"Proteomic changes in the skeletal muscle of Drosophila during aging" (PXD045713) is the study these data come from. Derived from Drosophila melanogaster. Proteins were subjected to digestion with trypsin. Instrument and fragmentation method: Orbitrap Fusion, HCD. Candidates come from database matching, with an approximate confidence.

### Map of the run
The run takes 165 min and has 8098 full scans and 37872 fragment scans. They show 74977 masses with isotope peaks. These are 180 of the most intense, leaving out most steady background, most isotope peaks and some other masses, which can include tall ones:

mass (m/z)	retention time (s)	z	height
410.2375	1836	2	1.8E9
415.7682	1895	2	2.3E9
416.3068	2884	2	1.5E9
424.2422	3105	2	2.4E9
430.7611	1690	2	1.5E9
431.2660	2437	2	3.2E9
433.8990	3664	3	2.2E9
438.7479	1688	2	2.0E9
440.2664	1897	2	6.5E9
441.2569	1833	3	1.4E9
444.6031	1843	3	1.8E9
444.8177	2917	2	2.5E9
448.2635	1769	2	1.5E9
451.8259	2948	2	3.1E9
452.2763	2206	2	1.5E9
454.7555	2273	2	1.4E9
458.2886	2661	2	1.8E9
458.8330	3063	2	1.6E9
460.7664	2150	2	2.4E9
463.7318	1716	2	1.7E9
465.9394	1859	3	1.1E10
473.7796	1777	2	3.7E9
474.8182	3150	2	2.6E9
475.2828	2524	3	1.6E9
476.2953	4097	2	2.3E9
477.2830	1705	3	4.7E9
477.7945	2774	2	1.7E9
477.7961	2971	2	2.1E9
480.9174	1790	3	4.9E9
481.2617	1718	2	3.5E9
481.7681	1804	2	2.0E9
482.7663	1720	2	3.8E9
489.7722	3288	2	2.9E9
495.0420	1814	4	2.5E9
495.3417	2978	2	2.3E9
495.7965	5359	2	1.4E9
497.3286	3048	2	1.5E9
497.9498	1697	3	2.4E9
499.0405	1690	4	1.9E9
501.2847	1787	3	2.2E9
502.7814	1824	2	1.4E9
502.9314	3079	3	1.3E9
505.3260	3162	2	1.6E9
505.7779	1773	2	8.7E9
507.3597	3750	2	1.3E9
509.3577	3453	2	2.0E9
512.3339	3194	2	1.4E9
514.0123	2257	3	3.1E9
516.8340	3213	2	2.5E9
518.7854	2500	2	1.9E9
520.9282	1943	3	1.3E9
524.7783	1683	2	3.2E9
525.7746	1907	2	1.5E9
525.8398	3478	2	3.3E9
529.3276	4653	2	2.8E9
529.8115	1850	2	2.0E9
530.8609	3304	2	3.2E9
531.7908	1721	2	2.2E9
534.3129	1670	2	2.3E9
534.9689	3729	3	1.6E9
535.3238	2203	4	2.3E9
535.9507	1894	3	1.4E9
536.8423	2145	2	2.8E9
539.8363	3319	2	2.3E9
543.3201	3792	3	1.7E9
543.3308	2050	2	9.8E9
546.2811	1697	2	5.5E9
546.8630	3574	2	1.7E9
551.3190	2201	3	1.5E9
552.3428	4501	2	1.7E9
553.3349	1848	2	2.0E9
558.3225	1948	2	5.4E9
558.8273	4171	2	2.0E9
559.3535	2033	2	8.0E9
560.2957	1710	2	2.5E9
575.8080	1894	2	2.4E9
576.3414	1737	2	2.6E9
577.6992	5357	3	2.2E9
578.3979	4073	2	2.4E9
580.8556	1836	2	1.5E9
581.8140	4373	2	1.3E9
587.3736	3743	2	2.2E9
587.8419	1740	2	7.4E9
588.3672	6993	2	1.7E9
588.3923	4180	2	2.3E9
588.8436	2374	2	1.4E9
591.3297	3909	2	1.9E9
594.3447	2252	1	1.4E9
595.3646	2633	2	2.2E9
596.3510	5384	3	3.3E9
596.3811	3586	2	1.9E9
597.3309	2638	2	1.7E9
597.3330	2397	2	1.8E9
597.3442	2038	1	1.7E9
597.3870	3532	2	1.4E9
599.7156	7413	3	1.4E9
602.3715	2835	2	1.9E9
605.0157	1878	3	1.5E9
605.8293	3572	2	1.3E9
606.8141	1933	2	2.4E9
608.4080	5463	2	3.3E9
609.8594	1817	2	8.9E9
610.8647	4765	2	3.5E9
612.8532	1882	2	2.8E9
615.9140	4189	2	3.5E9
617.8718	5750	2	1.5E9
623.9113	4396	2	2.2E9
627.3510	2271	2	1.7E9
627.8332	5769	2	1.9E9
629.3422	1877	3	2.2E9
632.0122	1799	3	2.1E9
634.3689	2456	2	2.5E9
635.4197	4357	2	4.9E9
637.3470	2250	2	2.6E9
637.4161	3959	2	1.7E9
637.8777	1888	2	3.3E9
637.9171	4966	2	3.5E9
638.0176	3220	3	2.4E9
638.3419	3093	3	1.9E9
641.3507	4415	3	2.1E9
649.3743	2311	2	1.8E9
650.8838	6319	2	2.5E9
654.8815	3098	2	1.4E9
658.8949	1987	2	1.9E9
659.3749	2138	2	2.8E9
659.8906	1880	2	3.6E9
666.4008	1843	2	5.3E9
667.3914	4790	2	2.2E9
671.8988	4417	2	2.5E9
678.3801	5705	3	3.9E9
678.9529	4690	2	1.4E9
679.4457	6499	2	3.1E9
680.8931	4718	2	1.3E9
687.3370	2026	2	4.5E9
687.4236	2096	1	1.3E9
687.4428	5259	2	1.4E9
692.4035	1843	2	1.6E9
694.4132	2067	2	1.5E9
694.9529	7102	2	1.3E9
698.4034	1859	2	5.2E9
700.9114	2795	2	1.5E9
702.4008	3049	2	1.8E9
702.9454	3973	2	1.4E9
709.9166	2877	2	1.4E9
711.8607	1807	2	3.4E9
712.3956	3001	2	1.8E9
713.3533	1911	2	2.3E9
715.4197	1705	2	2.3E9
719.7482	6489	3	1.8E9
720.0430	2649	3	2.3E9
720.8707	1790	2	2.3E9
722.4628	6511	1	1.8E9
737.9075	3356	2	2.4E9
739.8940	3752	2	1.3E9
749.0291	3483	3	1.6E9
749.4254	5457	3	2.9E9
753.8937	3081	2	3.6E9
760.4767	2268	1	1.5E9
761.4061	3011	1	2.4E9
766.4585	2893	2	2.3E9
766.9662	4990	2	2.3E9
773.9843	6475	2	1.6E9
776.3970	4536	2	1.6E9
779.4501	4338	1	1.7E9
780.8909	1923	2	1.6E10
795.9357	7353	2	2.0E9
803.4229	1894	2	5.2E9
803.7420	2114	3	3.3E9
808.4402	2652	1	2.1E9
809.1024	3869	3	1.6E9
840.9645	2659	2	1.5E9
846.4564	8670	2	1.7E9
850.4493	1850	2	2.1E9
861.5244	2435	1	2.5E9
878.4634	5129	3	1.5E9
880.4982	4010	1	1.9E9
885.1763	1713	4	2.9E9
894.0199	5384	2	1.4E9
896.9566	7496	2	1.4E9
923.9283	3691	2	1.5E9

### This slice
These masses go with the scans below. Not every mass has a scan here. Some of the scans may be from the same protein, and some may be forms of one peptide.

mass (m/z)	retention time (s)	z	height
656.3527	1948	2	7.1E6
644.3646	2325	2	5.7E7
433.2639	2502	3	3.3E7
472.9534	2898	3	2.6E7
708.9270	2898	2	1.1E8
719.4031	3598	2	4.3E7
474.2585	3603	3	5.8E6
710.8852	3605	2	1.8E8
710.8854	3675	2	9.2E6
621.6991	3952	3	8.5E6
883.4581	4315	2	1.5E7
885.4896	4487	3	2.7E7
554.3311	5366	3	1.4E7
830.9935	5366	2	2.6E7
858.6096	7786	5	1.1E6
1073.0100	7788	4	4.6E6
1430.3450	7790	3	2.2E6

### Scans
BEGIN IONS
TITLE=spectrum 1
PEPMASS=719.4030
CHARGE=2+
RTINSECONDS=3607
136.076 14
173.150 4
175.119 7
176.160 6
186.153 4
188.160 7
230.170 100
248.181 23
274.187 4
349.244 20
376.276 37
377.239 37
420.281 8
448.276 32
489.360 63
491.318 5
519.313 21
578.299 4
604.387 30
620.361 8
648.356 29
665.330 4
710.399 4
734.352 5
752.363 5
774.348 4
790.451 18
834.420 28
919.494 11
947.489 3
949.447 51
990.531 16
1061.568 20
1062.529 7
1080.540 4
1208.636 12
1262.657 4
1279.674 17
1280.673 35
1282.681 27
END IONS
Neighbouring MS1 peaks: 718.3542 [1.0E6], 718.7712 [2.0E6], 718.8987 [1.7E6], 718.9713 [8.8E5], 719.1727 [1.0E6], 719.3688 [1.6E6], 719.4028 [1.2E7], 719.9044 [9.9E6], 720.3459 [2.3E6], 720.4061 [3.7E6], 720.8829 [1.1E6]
Ranking: {"[TMT6plex]-FAAEADDLK[TMT6plex]": "99%"}
Protein: Karst, isoform E (kst, A8JNJ6)
Fragment ions: 230.170 intact tag, 489.360 y2, 949.447 b7, 376.276 y1, 377.239 b1, 448.276 b2, 604.387 y3, 648.356 b4, 834.420 b6, 519.313 b3, 349.244 a1, 1061.568 y8, 790.451 y5, 990.531 y7, 919.494 y6, 420.281 a2, 620.361 a4, 1062.529 b8, 491.318 a3, 710.399 prec-H2O²⁺

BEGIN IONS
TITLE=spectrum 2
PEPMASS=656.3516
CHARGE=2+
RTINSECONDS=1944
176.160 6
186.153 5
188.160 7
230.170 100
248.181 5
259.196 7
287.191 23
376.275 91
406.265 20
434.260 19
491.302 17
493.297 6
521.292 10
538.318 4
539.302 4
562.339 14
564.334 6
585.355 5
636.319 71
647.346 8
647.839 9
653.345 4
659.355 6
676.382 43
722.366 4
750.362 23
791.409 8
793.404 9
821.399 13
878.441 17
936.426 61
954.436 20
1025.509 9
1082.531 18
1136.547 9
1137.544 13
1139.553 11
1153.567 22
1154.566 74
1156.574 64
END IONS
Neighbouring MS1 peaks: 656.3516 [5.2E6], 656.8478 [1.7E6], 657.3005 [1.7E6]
Ranking: {"[TMT6plex]-GFSDNADK[TMT6plex]": "99%"}
Protein: Karst, isoform E (kst, A8JNJ6)
Fragment ions: 230.170 intact tag, 376.275 y1, 636.319 b4, 936.426 b7, 676.382 y4, 287.191 b1, 750.362 b5, 406.265 a2, 434.260 b2, 878.441 y6, 491.302 y2, 562.339 y3, 821.399 b6, 521.292 b3, 647.839 prec-NH3²⁺, 1025.509 y7, 793.404 a6, 647.346 prec-H2O²⁺, 791.409 y5, 259.196 a1, 493.297 a3, 659.355 y4-NH3, 722.366 a5

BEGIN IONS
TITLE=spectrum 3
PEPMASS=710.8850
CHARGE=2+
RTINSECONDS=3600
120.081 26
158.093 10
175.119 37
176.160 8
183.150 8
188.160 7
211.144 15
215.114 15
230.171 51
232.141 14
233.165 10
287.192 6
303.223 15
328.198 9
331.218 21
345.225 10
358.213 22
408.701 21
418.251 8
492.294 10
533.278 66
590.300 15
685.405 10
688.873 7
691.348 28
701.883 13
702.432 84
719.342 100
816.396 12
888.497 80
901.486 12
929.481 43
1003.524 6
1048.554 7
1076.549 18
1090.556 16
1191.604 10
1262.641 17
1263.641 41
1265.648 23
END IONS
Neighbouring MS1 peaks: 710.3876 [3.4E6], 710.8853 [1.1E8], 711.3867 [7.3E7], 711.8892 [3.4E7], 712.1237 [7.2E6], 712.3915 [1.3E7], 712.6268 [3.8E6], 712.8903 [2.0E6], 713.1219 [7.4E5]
Ranking: {"[TMT6plex]-TSDGEPLFIGR": "99%"}
Protein: RE03883p (Dmel\CG13321, Q7JZZ3)
Fragment ions: 719.342 b5, 702.432 y6, 888.497 y8, 533.278 b3, 230.171 intact tag, 929.481 b7, 175.119 y1, 691.348 a5, 120.081 imm. F, 358.213 internal PLF, 331.218 b1, 1076.549 b8, 1090.556 y10, 590.300 b4, 211.144 internal PL, 303.223 a1, 215.114 y2-NH3, 232.141 y2, 701.883 prec-H2O²⁺, 901.486 a7, 816.396 b6, 345.225 y3, 158.093 y1-NH3, 685.405 y6-NH3, 492.294 y4, 328.198 y3-NH3, 183.150 internal PL-CO, 418.251 b2, 1048.554 a8, 1003.524 y9

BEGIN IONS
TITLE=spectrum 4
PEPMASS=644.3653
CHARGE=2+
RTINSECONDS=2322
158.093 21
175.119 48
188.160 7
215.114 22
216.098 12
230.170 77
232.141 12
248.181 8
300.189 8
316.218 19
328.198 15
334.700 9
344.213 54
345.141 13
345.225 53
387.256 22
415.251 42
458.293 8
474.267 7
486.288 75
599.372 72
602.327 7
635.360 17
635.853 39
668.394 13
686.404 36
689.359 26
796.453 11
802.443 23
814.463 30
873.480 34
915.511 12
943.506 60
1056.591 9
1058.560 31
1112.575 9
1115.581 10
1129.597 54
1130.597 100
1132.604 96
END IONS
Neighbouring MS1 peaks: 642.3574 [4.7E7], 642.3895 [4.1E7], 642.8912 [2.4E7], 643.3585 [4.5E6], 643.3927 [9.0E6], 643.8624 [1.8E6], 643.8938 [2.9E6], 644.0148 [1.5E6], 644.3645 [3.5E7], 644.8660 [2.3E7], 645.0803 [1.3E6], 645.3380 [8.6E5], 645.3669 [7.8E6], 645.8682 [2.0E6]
Ranking: {"[TMT6plex]-NAALSQELGR": "99%"}
Protein: Karst, isoform E (kst, A8JNJ6)
Fragment ions: 230.170 intact tag, 486.288 b3, 599.372 b4, 943.506 b7, 344.213 b1, 345.225 y3, 175.119 y1, 415.251 b2, 635.853 prec-NH3²⁺, 686.404 b5, 873.480 y8, 814.463 b6, 689.359 y6, 802.443 y7, 215.114 y2-NH3, 387.256 a2, 158.093 y1-NH3, 316.218 a1, 635.360 prec-H2O²⁺, 328.198 y3-NH3, 668.394 b5-H2O, 345.141 internal SQE, 216.098 internal SQ, 915.511 a7, 232.141 y2, 796.453 b6-H2O, 1056.591 b8, 458.293 a3, 602.327 y5, 474.267 y4

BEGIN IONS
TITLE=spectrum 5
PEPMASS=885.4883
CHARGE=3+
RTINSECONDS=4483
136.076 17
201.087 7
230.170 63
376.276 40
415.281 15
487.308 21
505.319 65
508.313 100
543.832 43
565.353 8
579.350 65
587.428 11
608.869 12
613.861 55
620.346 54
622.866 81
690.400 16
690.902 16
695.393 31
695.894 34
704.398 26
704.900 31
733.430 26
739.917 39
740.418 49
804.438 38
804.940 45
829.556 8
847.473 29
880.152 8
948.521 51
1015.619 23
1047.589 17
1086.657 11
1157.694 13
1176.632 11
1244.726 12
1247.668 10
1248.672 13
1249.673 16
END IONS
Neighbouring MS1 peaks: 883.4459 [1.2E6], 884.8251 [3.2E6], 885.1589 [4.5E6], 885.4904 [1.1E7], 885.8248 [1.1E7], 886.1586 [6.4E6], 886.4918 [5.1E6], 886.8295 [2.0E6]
Ranking: {"[TMT6plex]-K[TMT6plex]LEADAASYAEVTNLDEK[TMT6plex]": "99%"}
Protein: Karst, isoform E (kst, A8JNJ6)
Fragment ions: 508.313 b5²⁺, 622.866 b8²⁺, 505.319 y2, 579.350 b7²⁺, 230.170 intact tag, 613.861 b8-H2O²⁺, 620.346 y3, 948.521 y6, 740.418 b10²⁺ 13C, 804.940 b11²⁺ 13C, 543.832 b6²⁺, 376.276 y1, 739.917 b10²⁺, 804.438 b11²⁺, 695.894 b9-H2O²⁺ 13C, 695.393 b9-H2O²⁺, 704.900 b9²⁺ 13C, 847.473 y5, 704.398 b9²⁺, 733.430 y4, 1015.619 b5, 487.308 y2-H2O, 136.076 imm. Y, 1047.589 y7, 1249.673 y9 13C2, 415.281 b3²⁺, 1157.694 b7, 1248.672 y9 13C, 1244.726 b8, 1086.657 b6, 1176.632 y8, 587.428 b1, 1247.668 y9, 829.556 b3, 201.087 internal EA

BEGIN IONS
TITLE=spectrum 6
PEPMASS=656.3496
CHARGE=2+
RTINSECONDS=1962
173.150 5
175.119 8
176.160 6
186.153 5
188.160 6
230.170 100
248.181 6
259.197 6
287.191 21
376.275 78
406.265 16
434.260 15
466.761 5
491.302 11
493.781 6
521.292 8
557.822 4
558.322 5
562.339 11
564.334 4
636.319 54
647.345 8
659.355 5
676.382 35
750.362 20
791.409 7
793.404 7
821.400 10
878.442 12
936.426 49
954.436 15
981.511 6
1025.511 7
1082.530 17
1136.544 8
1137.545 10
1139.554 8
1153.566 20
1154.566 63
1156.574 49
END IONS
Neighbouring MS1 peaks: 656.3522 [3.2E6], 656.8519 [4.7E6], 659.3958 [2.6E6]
The same precursor as scan 2 and at about the same time. Shared peaks include scan 2's b7, y1, y2, y3, y4, y5, y6 and y7.
Ranking: {"[TMT6plex]-GFSDNADK[TMT6plex]": "99%"}
Protein: Karst, isoform E (kst, A8JNJ6)
Fragment ions: 230.170 intact tag, 376.275 y1, 636.319 b4, 936.426 b7, 676.382 y4, 287.191 b1, 750.362 b5, 406.265 a2, 434.260 b2, 878.442 y6, 491.302 y2, 562.339 y3, 821.400 b6, 521.292 b3, 647.345 prec-H2O²⁺, 791.409 y5, 793.404 a6, 1025.511 y7, 259.197 a1, 659.355 y4-NH3

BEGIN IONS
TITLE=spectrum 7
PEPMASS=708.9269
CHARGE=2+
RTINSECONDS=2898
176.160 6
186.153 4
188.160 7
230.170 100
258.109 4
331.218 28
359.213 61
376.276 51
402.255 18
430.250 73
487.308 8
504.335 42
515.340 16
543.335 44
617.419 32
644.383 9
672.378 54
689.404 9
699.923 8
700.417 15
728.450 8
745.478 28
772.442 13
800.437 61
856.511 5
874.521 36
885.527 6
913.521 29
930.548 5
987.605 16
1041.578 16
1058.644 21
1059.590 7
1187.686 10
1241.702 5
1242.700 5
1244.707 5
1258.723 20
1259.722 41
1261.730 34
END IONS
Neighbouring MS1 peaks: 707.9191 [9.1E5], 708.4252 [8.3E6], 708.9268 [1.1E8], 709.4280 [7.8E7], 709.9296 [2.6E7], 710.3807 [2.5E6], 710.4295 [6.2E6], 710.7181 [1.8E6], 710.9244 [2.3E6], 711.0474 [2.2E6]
Ranking: {"[TMT6plex]-EAIEQLQK[TMT6plex]": "99%"}
Protein: Signal recognition particle subunit SRP72 (Srp72, Q5BHY9)
Fragment ions: 230.170 intact tag, 430.250 b2, 359.213 b1, 800.437 b5, 672.378 b4, 376.276 y1, 543.335 b3, 504.335 y2, 874.521 y5, 617.419 y3, 913.521 b6, 745.478 y4, 331.218 a1, 1058.644 y7, 402.255 a2, 987.605 y6, 515.340 a3, 1041.578 b7, 700.417 prec-NH3²⁺, 772.442 a5, 644.383 a4, 728.450 y4-NH3, 699.923 prec-H2O²⁺, 487.308 y2-NH3, 885.527 a6, 856.511 y5-H2O, 258.109 internal EQ

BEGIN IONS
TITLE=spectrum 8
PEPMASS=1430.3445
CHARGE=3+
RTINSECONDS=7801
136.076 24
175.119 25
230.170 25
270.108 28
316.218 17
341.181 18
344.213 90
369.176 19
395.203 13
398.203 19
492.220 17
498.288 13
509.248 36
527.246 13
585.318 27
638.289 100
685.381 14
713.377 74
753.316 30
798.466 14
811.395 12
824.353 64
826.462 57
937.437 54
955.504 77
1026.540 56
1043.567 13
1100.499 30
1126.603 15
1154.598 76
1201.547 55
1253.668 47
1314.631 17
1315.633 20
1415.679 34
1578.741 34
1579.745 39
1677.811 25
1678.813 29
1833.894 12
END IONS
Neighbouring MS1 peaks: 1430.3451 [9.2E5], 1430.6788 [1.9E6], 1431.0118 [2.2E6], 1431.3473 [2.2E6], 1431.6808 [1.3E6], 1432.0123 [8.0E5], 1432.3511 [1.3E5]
Ranking: {"[TMT6plex]-NPGSQIEAQVM[Oxidation]QGSYSYTGPDGVVYTITYIADENGYR": "99%"}
Protein: IP05065p (Q29QJ2)
Fragment ions: 638.289 y5, 344.213 b1, 955.504 b7, 1154.598 b9, 713.377 b5, 824.353 y7, 826.462 b6, 1026.540 b8, 1201.547 y10, 937.437 y8, 1253.668 b10, 1579.745 y13 13C, 509.248 y4, 1578.741 y13, 1415.679 y12, 1100.499 y9, 753.316 y6, 1678.813 y14 13C, 270.108 internal GPD, 585.318 b4, 1677.811 y14, 175.119 y1, 230.170 intact tag, 136.076 imm. Y, 1315.633 y11 13C, 369.176 internal PDGV, 316.218 a1, 1314.631 y11, 492.220 y4-NH3, 1126.603 a9, 798.466 a6, 685.381 a5, 395.203 y3, 498.288 b3, 1833.894 y16

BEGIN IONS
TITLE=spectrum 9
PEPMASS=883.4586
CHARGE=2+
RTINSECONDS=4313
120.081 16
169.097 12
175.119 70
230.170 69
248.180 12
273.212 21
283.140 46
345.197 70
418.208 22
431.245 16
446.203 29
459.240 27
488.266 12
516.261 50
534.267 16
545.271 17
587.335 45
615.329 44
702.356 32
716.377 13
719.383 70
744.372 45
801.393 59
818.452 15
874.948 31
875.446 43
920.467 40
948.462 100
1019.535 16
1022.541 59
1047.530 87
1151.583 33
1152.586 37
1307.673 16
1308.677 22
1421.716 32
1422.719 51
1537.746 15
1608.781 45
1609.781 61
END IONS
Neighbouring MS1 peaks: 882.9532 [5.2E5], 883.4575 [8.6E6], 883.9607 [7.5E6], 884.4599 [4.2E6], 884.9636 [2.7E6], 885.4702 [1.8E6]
Ranking: {"[TMT6plex]-DNGVEGFVPANYVR": "99%"}
Protein: Karst, isoform E (kst, A8JNJ6)
Fragment ions: 948.462 b7, 1047.530 b8, 345.197 b1, 719.383 y6, 175.119 y1, 230.170 intact tag, 1022.541 y9, 801.393 b6, 1422.719 y13 13C, 516.261 b3, 283.140 internal PAN, 587.335 a4, 744.372 b5, 615.329 b4, 875.446 prec-NH3²⁺ 13C, 920.467 a7, 1152.586 y10 13C, 1151.583 y10, 702.356 y6-NH3, 1421.716 y13, 874.948 prec-NH3²⁺, 446.203 internal PANY, 459.240 b2, 1308.677 y12 13C, 545.271 internal PANYV, 431.245 a2, 1019.535 a8, 1307.673 y12, 534.267 y4-NH3, 120.081 imm. F, 818.452 y7, 716.377 a5, 169.097 internal PA, 488.266 a3

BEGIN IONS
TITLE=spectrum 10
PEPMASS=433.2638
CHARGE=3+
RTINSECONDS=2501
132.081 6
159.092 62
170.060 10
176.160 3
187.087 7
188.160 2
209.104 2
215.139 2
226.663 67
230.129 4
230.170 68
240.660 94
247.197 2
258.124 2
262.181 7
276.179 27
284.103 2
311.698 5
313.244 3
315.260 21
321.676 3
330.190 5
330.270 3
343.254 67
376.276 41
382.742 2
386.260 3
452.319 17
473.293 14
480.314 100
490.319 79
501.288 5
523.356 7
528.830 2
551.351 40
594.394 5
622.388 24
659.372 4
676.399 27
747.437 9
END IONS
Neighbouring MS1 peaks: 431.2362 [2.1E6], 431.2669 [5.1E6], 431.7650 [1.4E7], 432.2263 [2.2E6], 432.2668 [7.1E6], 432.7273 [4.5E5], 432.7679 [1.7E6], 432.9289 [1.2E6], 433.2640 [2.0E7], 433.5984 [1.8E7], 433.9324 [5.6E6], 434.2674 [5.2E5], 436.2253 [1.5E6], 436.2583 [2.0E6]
Ranking: {"[TMT6plex]-LHAAWNK[TMT6plex]": "99%"}
Protein: Karst, isoform E (kst, A8JNJ6)
Fragment ions: 480.314 b2, 240.660 b2²⁺, 490.319 y2, 230.170 intact tag, 343.254 b1, 159.092 imm. W, 376.276 y1, 551.351 b3, 276.179 b3²⁺, 676.399 y3, 622.388 b4, 315.260 a1, 452.319 a2, 473.293 y2-NH3, 747.437 y4, 523.356 a3, 311.698 b4²⁺, 594.394 a4, 330.190 y3-NH3²⁺, 659.372 y3-NH3, 230.129 internal AW-CO, 258.124 internal AW, 209.104 internal HA

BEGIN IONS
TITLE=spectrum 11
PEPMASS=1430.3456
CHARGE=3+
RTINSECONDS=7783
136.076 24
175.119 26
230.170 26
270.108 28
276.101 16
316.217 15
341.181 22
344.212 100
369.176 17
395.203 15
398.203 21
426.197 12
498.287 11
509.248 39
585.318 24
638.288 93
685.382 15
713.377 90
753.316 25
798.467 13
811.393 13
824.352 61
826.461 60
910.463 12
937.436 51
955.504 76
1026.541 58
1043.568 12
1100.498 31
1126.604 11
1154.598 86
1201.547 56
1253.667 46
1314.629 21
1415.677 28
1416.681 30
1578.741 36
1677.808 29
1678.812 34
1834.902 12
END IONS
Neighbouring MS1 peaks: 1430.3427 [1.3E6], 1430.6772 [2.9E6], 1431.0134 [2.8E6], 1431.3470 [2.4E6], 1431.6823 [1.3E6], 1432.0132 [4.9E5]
The same precursor as scan 8 and at about the same time. The peaks in common include scan 8's y7, y8, y9, y10, y11, y12, y13 and y14.
Ranking: {"[TMT6plex]-NPGSQIEAQVM[Oxidation]QGSYSYTGPDGVVYTITYIADENGYR": "99%"}
Protein: IP05065p (Q29QJ2)
Fragment ions: 344.212 b1, 638.288 y5, 713.377 b5, 1154.598 b9, 955.504 b7, 824.352 y7, 826.461 b6, 1026.541 b8, 1201.547 y10, 937.436 y8, 1253.667 b10, 509.248 y4, 1578.741 y13, 1678.812 y14 13C, 1100.498 y9, 1416.681 y12 13C, 1677.808 y14, 270.108 internal GPD, 1415.677 y12, 230.170 intact tag, 175.119 y1, 753.316 y6, 136.076 imm. Y, 585.318 b4, 1314.629 y11, 369.176 internal PDGV, 276.101 internal M[Oxidation]Q, 316.217 a1, 685.382 a5, 395.203 y3, 798.467 a6, 1126.604 a9, 498.287 b3

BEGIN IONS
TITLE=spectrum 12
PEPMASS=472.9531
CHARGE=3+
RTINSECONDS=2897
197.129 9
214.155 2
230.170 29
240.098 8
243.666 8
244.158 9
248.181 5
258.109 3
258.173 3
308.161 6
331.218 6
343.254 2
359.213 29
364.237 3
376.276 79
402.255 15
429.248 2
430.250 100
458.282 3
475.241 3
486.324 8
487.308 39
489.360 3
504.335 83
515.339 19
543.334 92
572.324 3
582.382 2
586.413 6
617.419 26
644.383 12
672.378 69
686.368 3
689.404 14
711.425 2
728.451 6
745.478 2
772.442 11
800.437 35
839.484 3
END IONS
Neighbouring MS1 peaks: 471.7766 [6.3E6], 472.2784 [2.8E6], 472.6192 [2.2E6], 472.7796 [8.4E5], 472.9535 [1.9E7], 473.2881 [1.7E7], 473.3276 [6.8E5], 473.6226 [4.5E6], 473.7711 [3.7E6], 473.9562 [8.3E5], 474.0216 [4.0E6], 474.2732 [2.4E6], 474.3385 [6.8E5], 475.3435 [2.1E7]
The same neutral mass as scan 7, in a different charge state and at about the same time. Shared peaks include that scan's b2, b3, b4, b5, y1, y2, y3 and y4.
Ranking: {"[TMT6plex]-EAIEQLQK[TMT6plex]": "99%"}
Protein: Signal recognition particle subunit SRP72 (Srp72, Q5BHY9)
Fragment ions: 430.250 b2, 543.334 b3, 504.335 y2, 376.276 y1, 672.378 b4, 487.308 y2-NH3, 800.437 b5, 359.213 b1, 230.170 intact tag, 617.419 y3, 515.339 a3, 402.255 a2, 644.383 a4, 772.442 a5, 244.158 y2-NH3²⁺, 240.098 internal EQ-H2O, 486.324 y2-H2O, 728.451 y4-NH3, 331.218 a1, 258.109 internal EQ, 745.478 y4, 429.248 y5-NH3²⁺

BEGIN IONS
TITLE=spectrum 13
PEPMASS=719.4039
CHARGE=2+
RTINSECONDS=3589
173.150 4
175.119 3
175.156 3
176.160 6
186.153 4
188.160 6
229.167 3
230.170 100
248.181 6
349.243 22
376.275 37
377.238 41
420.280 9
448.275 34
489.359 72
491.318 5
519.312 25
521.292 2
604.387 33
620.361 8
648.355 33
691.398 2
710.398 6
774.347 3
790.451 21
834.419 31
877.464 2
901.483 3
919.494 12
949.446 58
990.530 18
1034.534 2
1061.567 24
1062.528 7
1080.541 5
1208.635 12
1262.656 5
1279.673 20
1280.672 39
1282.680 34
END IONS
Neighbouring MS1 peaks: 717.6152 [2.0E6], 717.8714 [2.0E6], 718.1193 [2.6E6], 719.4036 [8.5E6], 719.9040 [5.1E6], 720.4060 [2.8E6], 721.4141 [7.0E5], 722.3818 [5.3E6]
The same precursor as scan 1 and at about the same time. The peaks in common include scan 1's b8, y1, y2, y3, y5, y6, y7 and y8.
Ranking: {"[TMT6plex]-FAAEADDLK[TMT6plex]": "99%"}
Protein: Karst, isoform E (kst, A8JNJ6)
Fragment ions: 230.170 intact tag, 489.359 y2, 949.446 b7, 377.238 b1, 376.275 y1, 448.275 b2, 604.387 y3, 648.355 b4, 834.419 b6, 519.312 b3, 1061.567 y8, 349.243 a1, 790.451 y5, 990.530 y7, 919.494 y6, 420.280 a2, 620.361 a4, 1062.528 b8, 710.398 prec-H2O²⁺, 491.318 a3, 901.483 y6-H2O, 1034.534 a8

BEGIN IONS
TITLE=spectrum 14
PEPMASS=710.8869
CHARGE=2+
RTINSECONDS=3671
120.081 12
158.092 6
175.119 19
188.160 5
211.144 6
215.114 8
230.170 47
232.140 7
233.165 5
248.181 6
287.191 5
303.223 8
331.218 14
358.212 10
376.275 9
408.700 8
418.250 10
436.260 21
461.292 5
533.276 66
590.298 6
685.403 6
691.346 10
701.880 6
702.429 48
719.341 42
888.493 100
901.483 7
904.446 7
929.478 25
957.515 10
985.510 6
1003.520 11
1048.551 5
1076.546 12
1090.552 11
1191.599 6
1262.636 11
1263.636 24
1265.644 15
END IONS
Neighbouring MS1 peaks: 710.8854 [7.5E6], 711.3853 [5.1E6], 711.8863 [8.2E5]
The same precursor as scan 3. Shared peaks include scan 3's b7, b8, y1, y2, y6, y8, y9 and y10.
Ranking: {"[TMT6plex]-TSDGEPLFIGR": "99%"}
Protein: RE03883p (Dmel\CG13321, Q7JZZ3)
Fragment ions: 888.493 y8, 533.276 b3, 702.429 y6, 230.170 intact tag, 719.341 b5, 929.478 b7, 175.119 y1, 331.218 b1, 120.081 imm. F, 1076.546 b8, 1003.520 y9, 1090.552 y10, 691.346 a5, 358.212 internal PLF, 418.250 b2, 303.223 a1, 215.114 y2-NH3, 232.140 y2, 901.483 a7, 211.144 internal PL, 985.510 y9-H2O, 590.298 b4, 158.092 y1-NH3, 701.880 prec-H2O²⁺, 685.403 y6-NH3, 1048.551 a8

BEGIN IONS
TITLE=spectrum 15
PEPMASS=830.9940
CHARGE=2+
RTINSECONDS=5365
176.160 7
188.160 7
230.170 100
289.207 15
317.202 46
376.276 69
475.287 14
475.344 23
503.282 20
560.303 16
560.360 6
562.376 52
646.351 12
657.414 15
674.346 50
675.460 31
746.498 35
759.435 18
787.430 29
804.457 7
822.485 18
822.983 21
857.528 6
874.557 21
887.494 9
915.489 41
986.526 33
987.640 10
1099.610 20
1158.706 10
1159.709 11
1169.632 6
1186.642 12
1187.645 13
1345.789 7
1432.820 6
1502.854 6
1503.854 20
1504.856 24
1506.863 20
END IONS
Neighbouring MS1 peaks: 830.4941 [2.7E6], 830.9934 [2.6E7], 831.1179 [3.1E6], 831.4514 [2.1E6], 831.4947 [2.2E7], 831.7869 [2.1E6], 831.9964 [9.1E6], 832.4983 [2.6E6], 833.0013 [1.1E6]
Ranking: {"[TMT6plex]-SWGNLQALSVK[TMT6plex]": "99%"}
Protein: Karst, isoform E (kst, A8JNJ6)
Fragment ions: 230.170 intact tag, 376.276 y1, 562.376 y3, 674.346 b4, 317.202 b1, 915.489 b6, 746.498 y5, 986.526 b7, 675.460 y4, 787.430 b5, 475.344 y2, 874.557 y6, 822.983 prec-NH3²⁺ 13C, 1099.610 b8, 503.282 b2, 759.435 a5, 822.485 prec-NH3²⁺, 560.303 b3, 289.207 a1, 475.287 a2, 1187.645 b9 13C, 646.351 a4, 1186.642 b9, 1159.709 y9 13C, 1158.706 y9, 987.640 y7, 887.494 a6, 857.528 y6-NH3

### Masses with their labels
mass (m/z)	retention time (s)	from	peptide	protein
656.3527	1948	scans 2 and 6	[TMT6plex]-GFSDNADK[TMT6plex]	kst
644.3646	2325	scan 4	[TMT6plex]-NAALSQELGR	kst
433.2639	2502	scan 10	[TMT6plex]-LHAAWNK[TMT6plex]	kst
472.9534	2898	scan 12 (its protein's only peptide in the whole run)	[TMT6plex]-EAIEQLQK[TMT6plex]	Srp72 (rests on one peptide)
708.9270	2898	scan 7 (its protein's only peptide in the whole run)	[TMT6plex]-EAIEQLQK[TMT6plex]	Srp72 (rests on one peptide)
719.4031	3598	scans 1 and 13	[TMT6plex]-FAAEADDLK[TMT6plex]	kst
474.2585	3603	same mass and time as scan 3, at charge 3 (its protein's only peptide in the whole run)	[TMT6plex]-TSDGEPLFIGR	RE03883p (Q7JZZ3) (rests on one peptide)
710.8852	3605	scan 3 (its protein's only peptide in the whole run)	[TMT6plex]-TSDGEPLFIGR	RE03883p (Q7JZZ3) (rests on one peptide)
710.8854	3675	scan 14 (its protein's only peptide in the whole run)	[TMT6plex]-TSDGEPLFIGR	RE03883p (Q7JZZ3) (rests on one peptide)
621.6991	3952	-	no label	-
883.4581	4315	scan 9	[TMT6plex]-DNGVEGFVPANYVR	kst
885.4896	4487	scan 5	[TMT6plex]-K[TMT6plex]LEADAASYAEVTNLDEK[TMT6plex]	kst
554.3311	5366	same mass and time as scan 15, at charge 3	[TMT6plex]-SWGNLQALSVK[TMT6plex]	kst
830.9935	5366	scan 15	[TMT6plex]-SWGNLQALSVK[TMT6plex]	kst
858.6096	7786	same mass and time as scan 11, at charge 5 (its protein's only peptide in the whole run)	[TMT6plex]-NPGSQIEAQVM[Oxidation]QGSYSYTGPDGVVYTITYIADENGYR	IP05065p (Q29QJ2) (rests on one peptide)
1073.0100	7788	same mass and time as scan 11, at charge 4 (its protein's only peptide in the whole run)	[TMT6plex]-NPGSQIEAQVM[Oxidation]QGSYSYTGPDGVVYTITYIADENGYR	IP05065p (Q29QJ2) (rests on one peptide)
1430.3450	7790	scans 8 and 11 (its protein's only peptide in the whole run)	[TMT6plex]-NPGSQIEAQVM[Oxidation]QGSYSYTGPDGVVYTITYIADENGYR	IP05065p (Q29QJ2) (rests on one peptide)

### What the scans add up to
- Scans 1, 2, 4, 5, 6, 9, 10, 13 and 15: 7 peptides of Karst, isoform E (kst, A8JNJ6). These scans cover residues 922-935, 1400-1407, 1453-1461, 1996-2005, 2172-2178, 2315-2332 and 2599-2609 of its 4337 residues.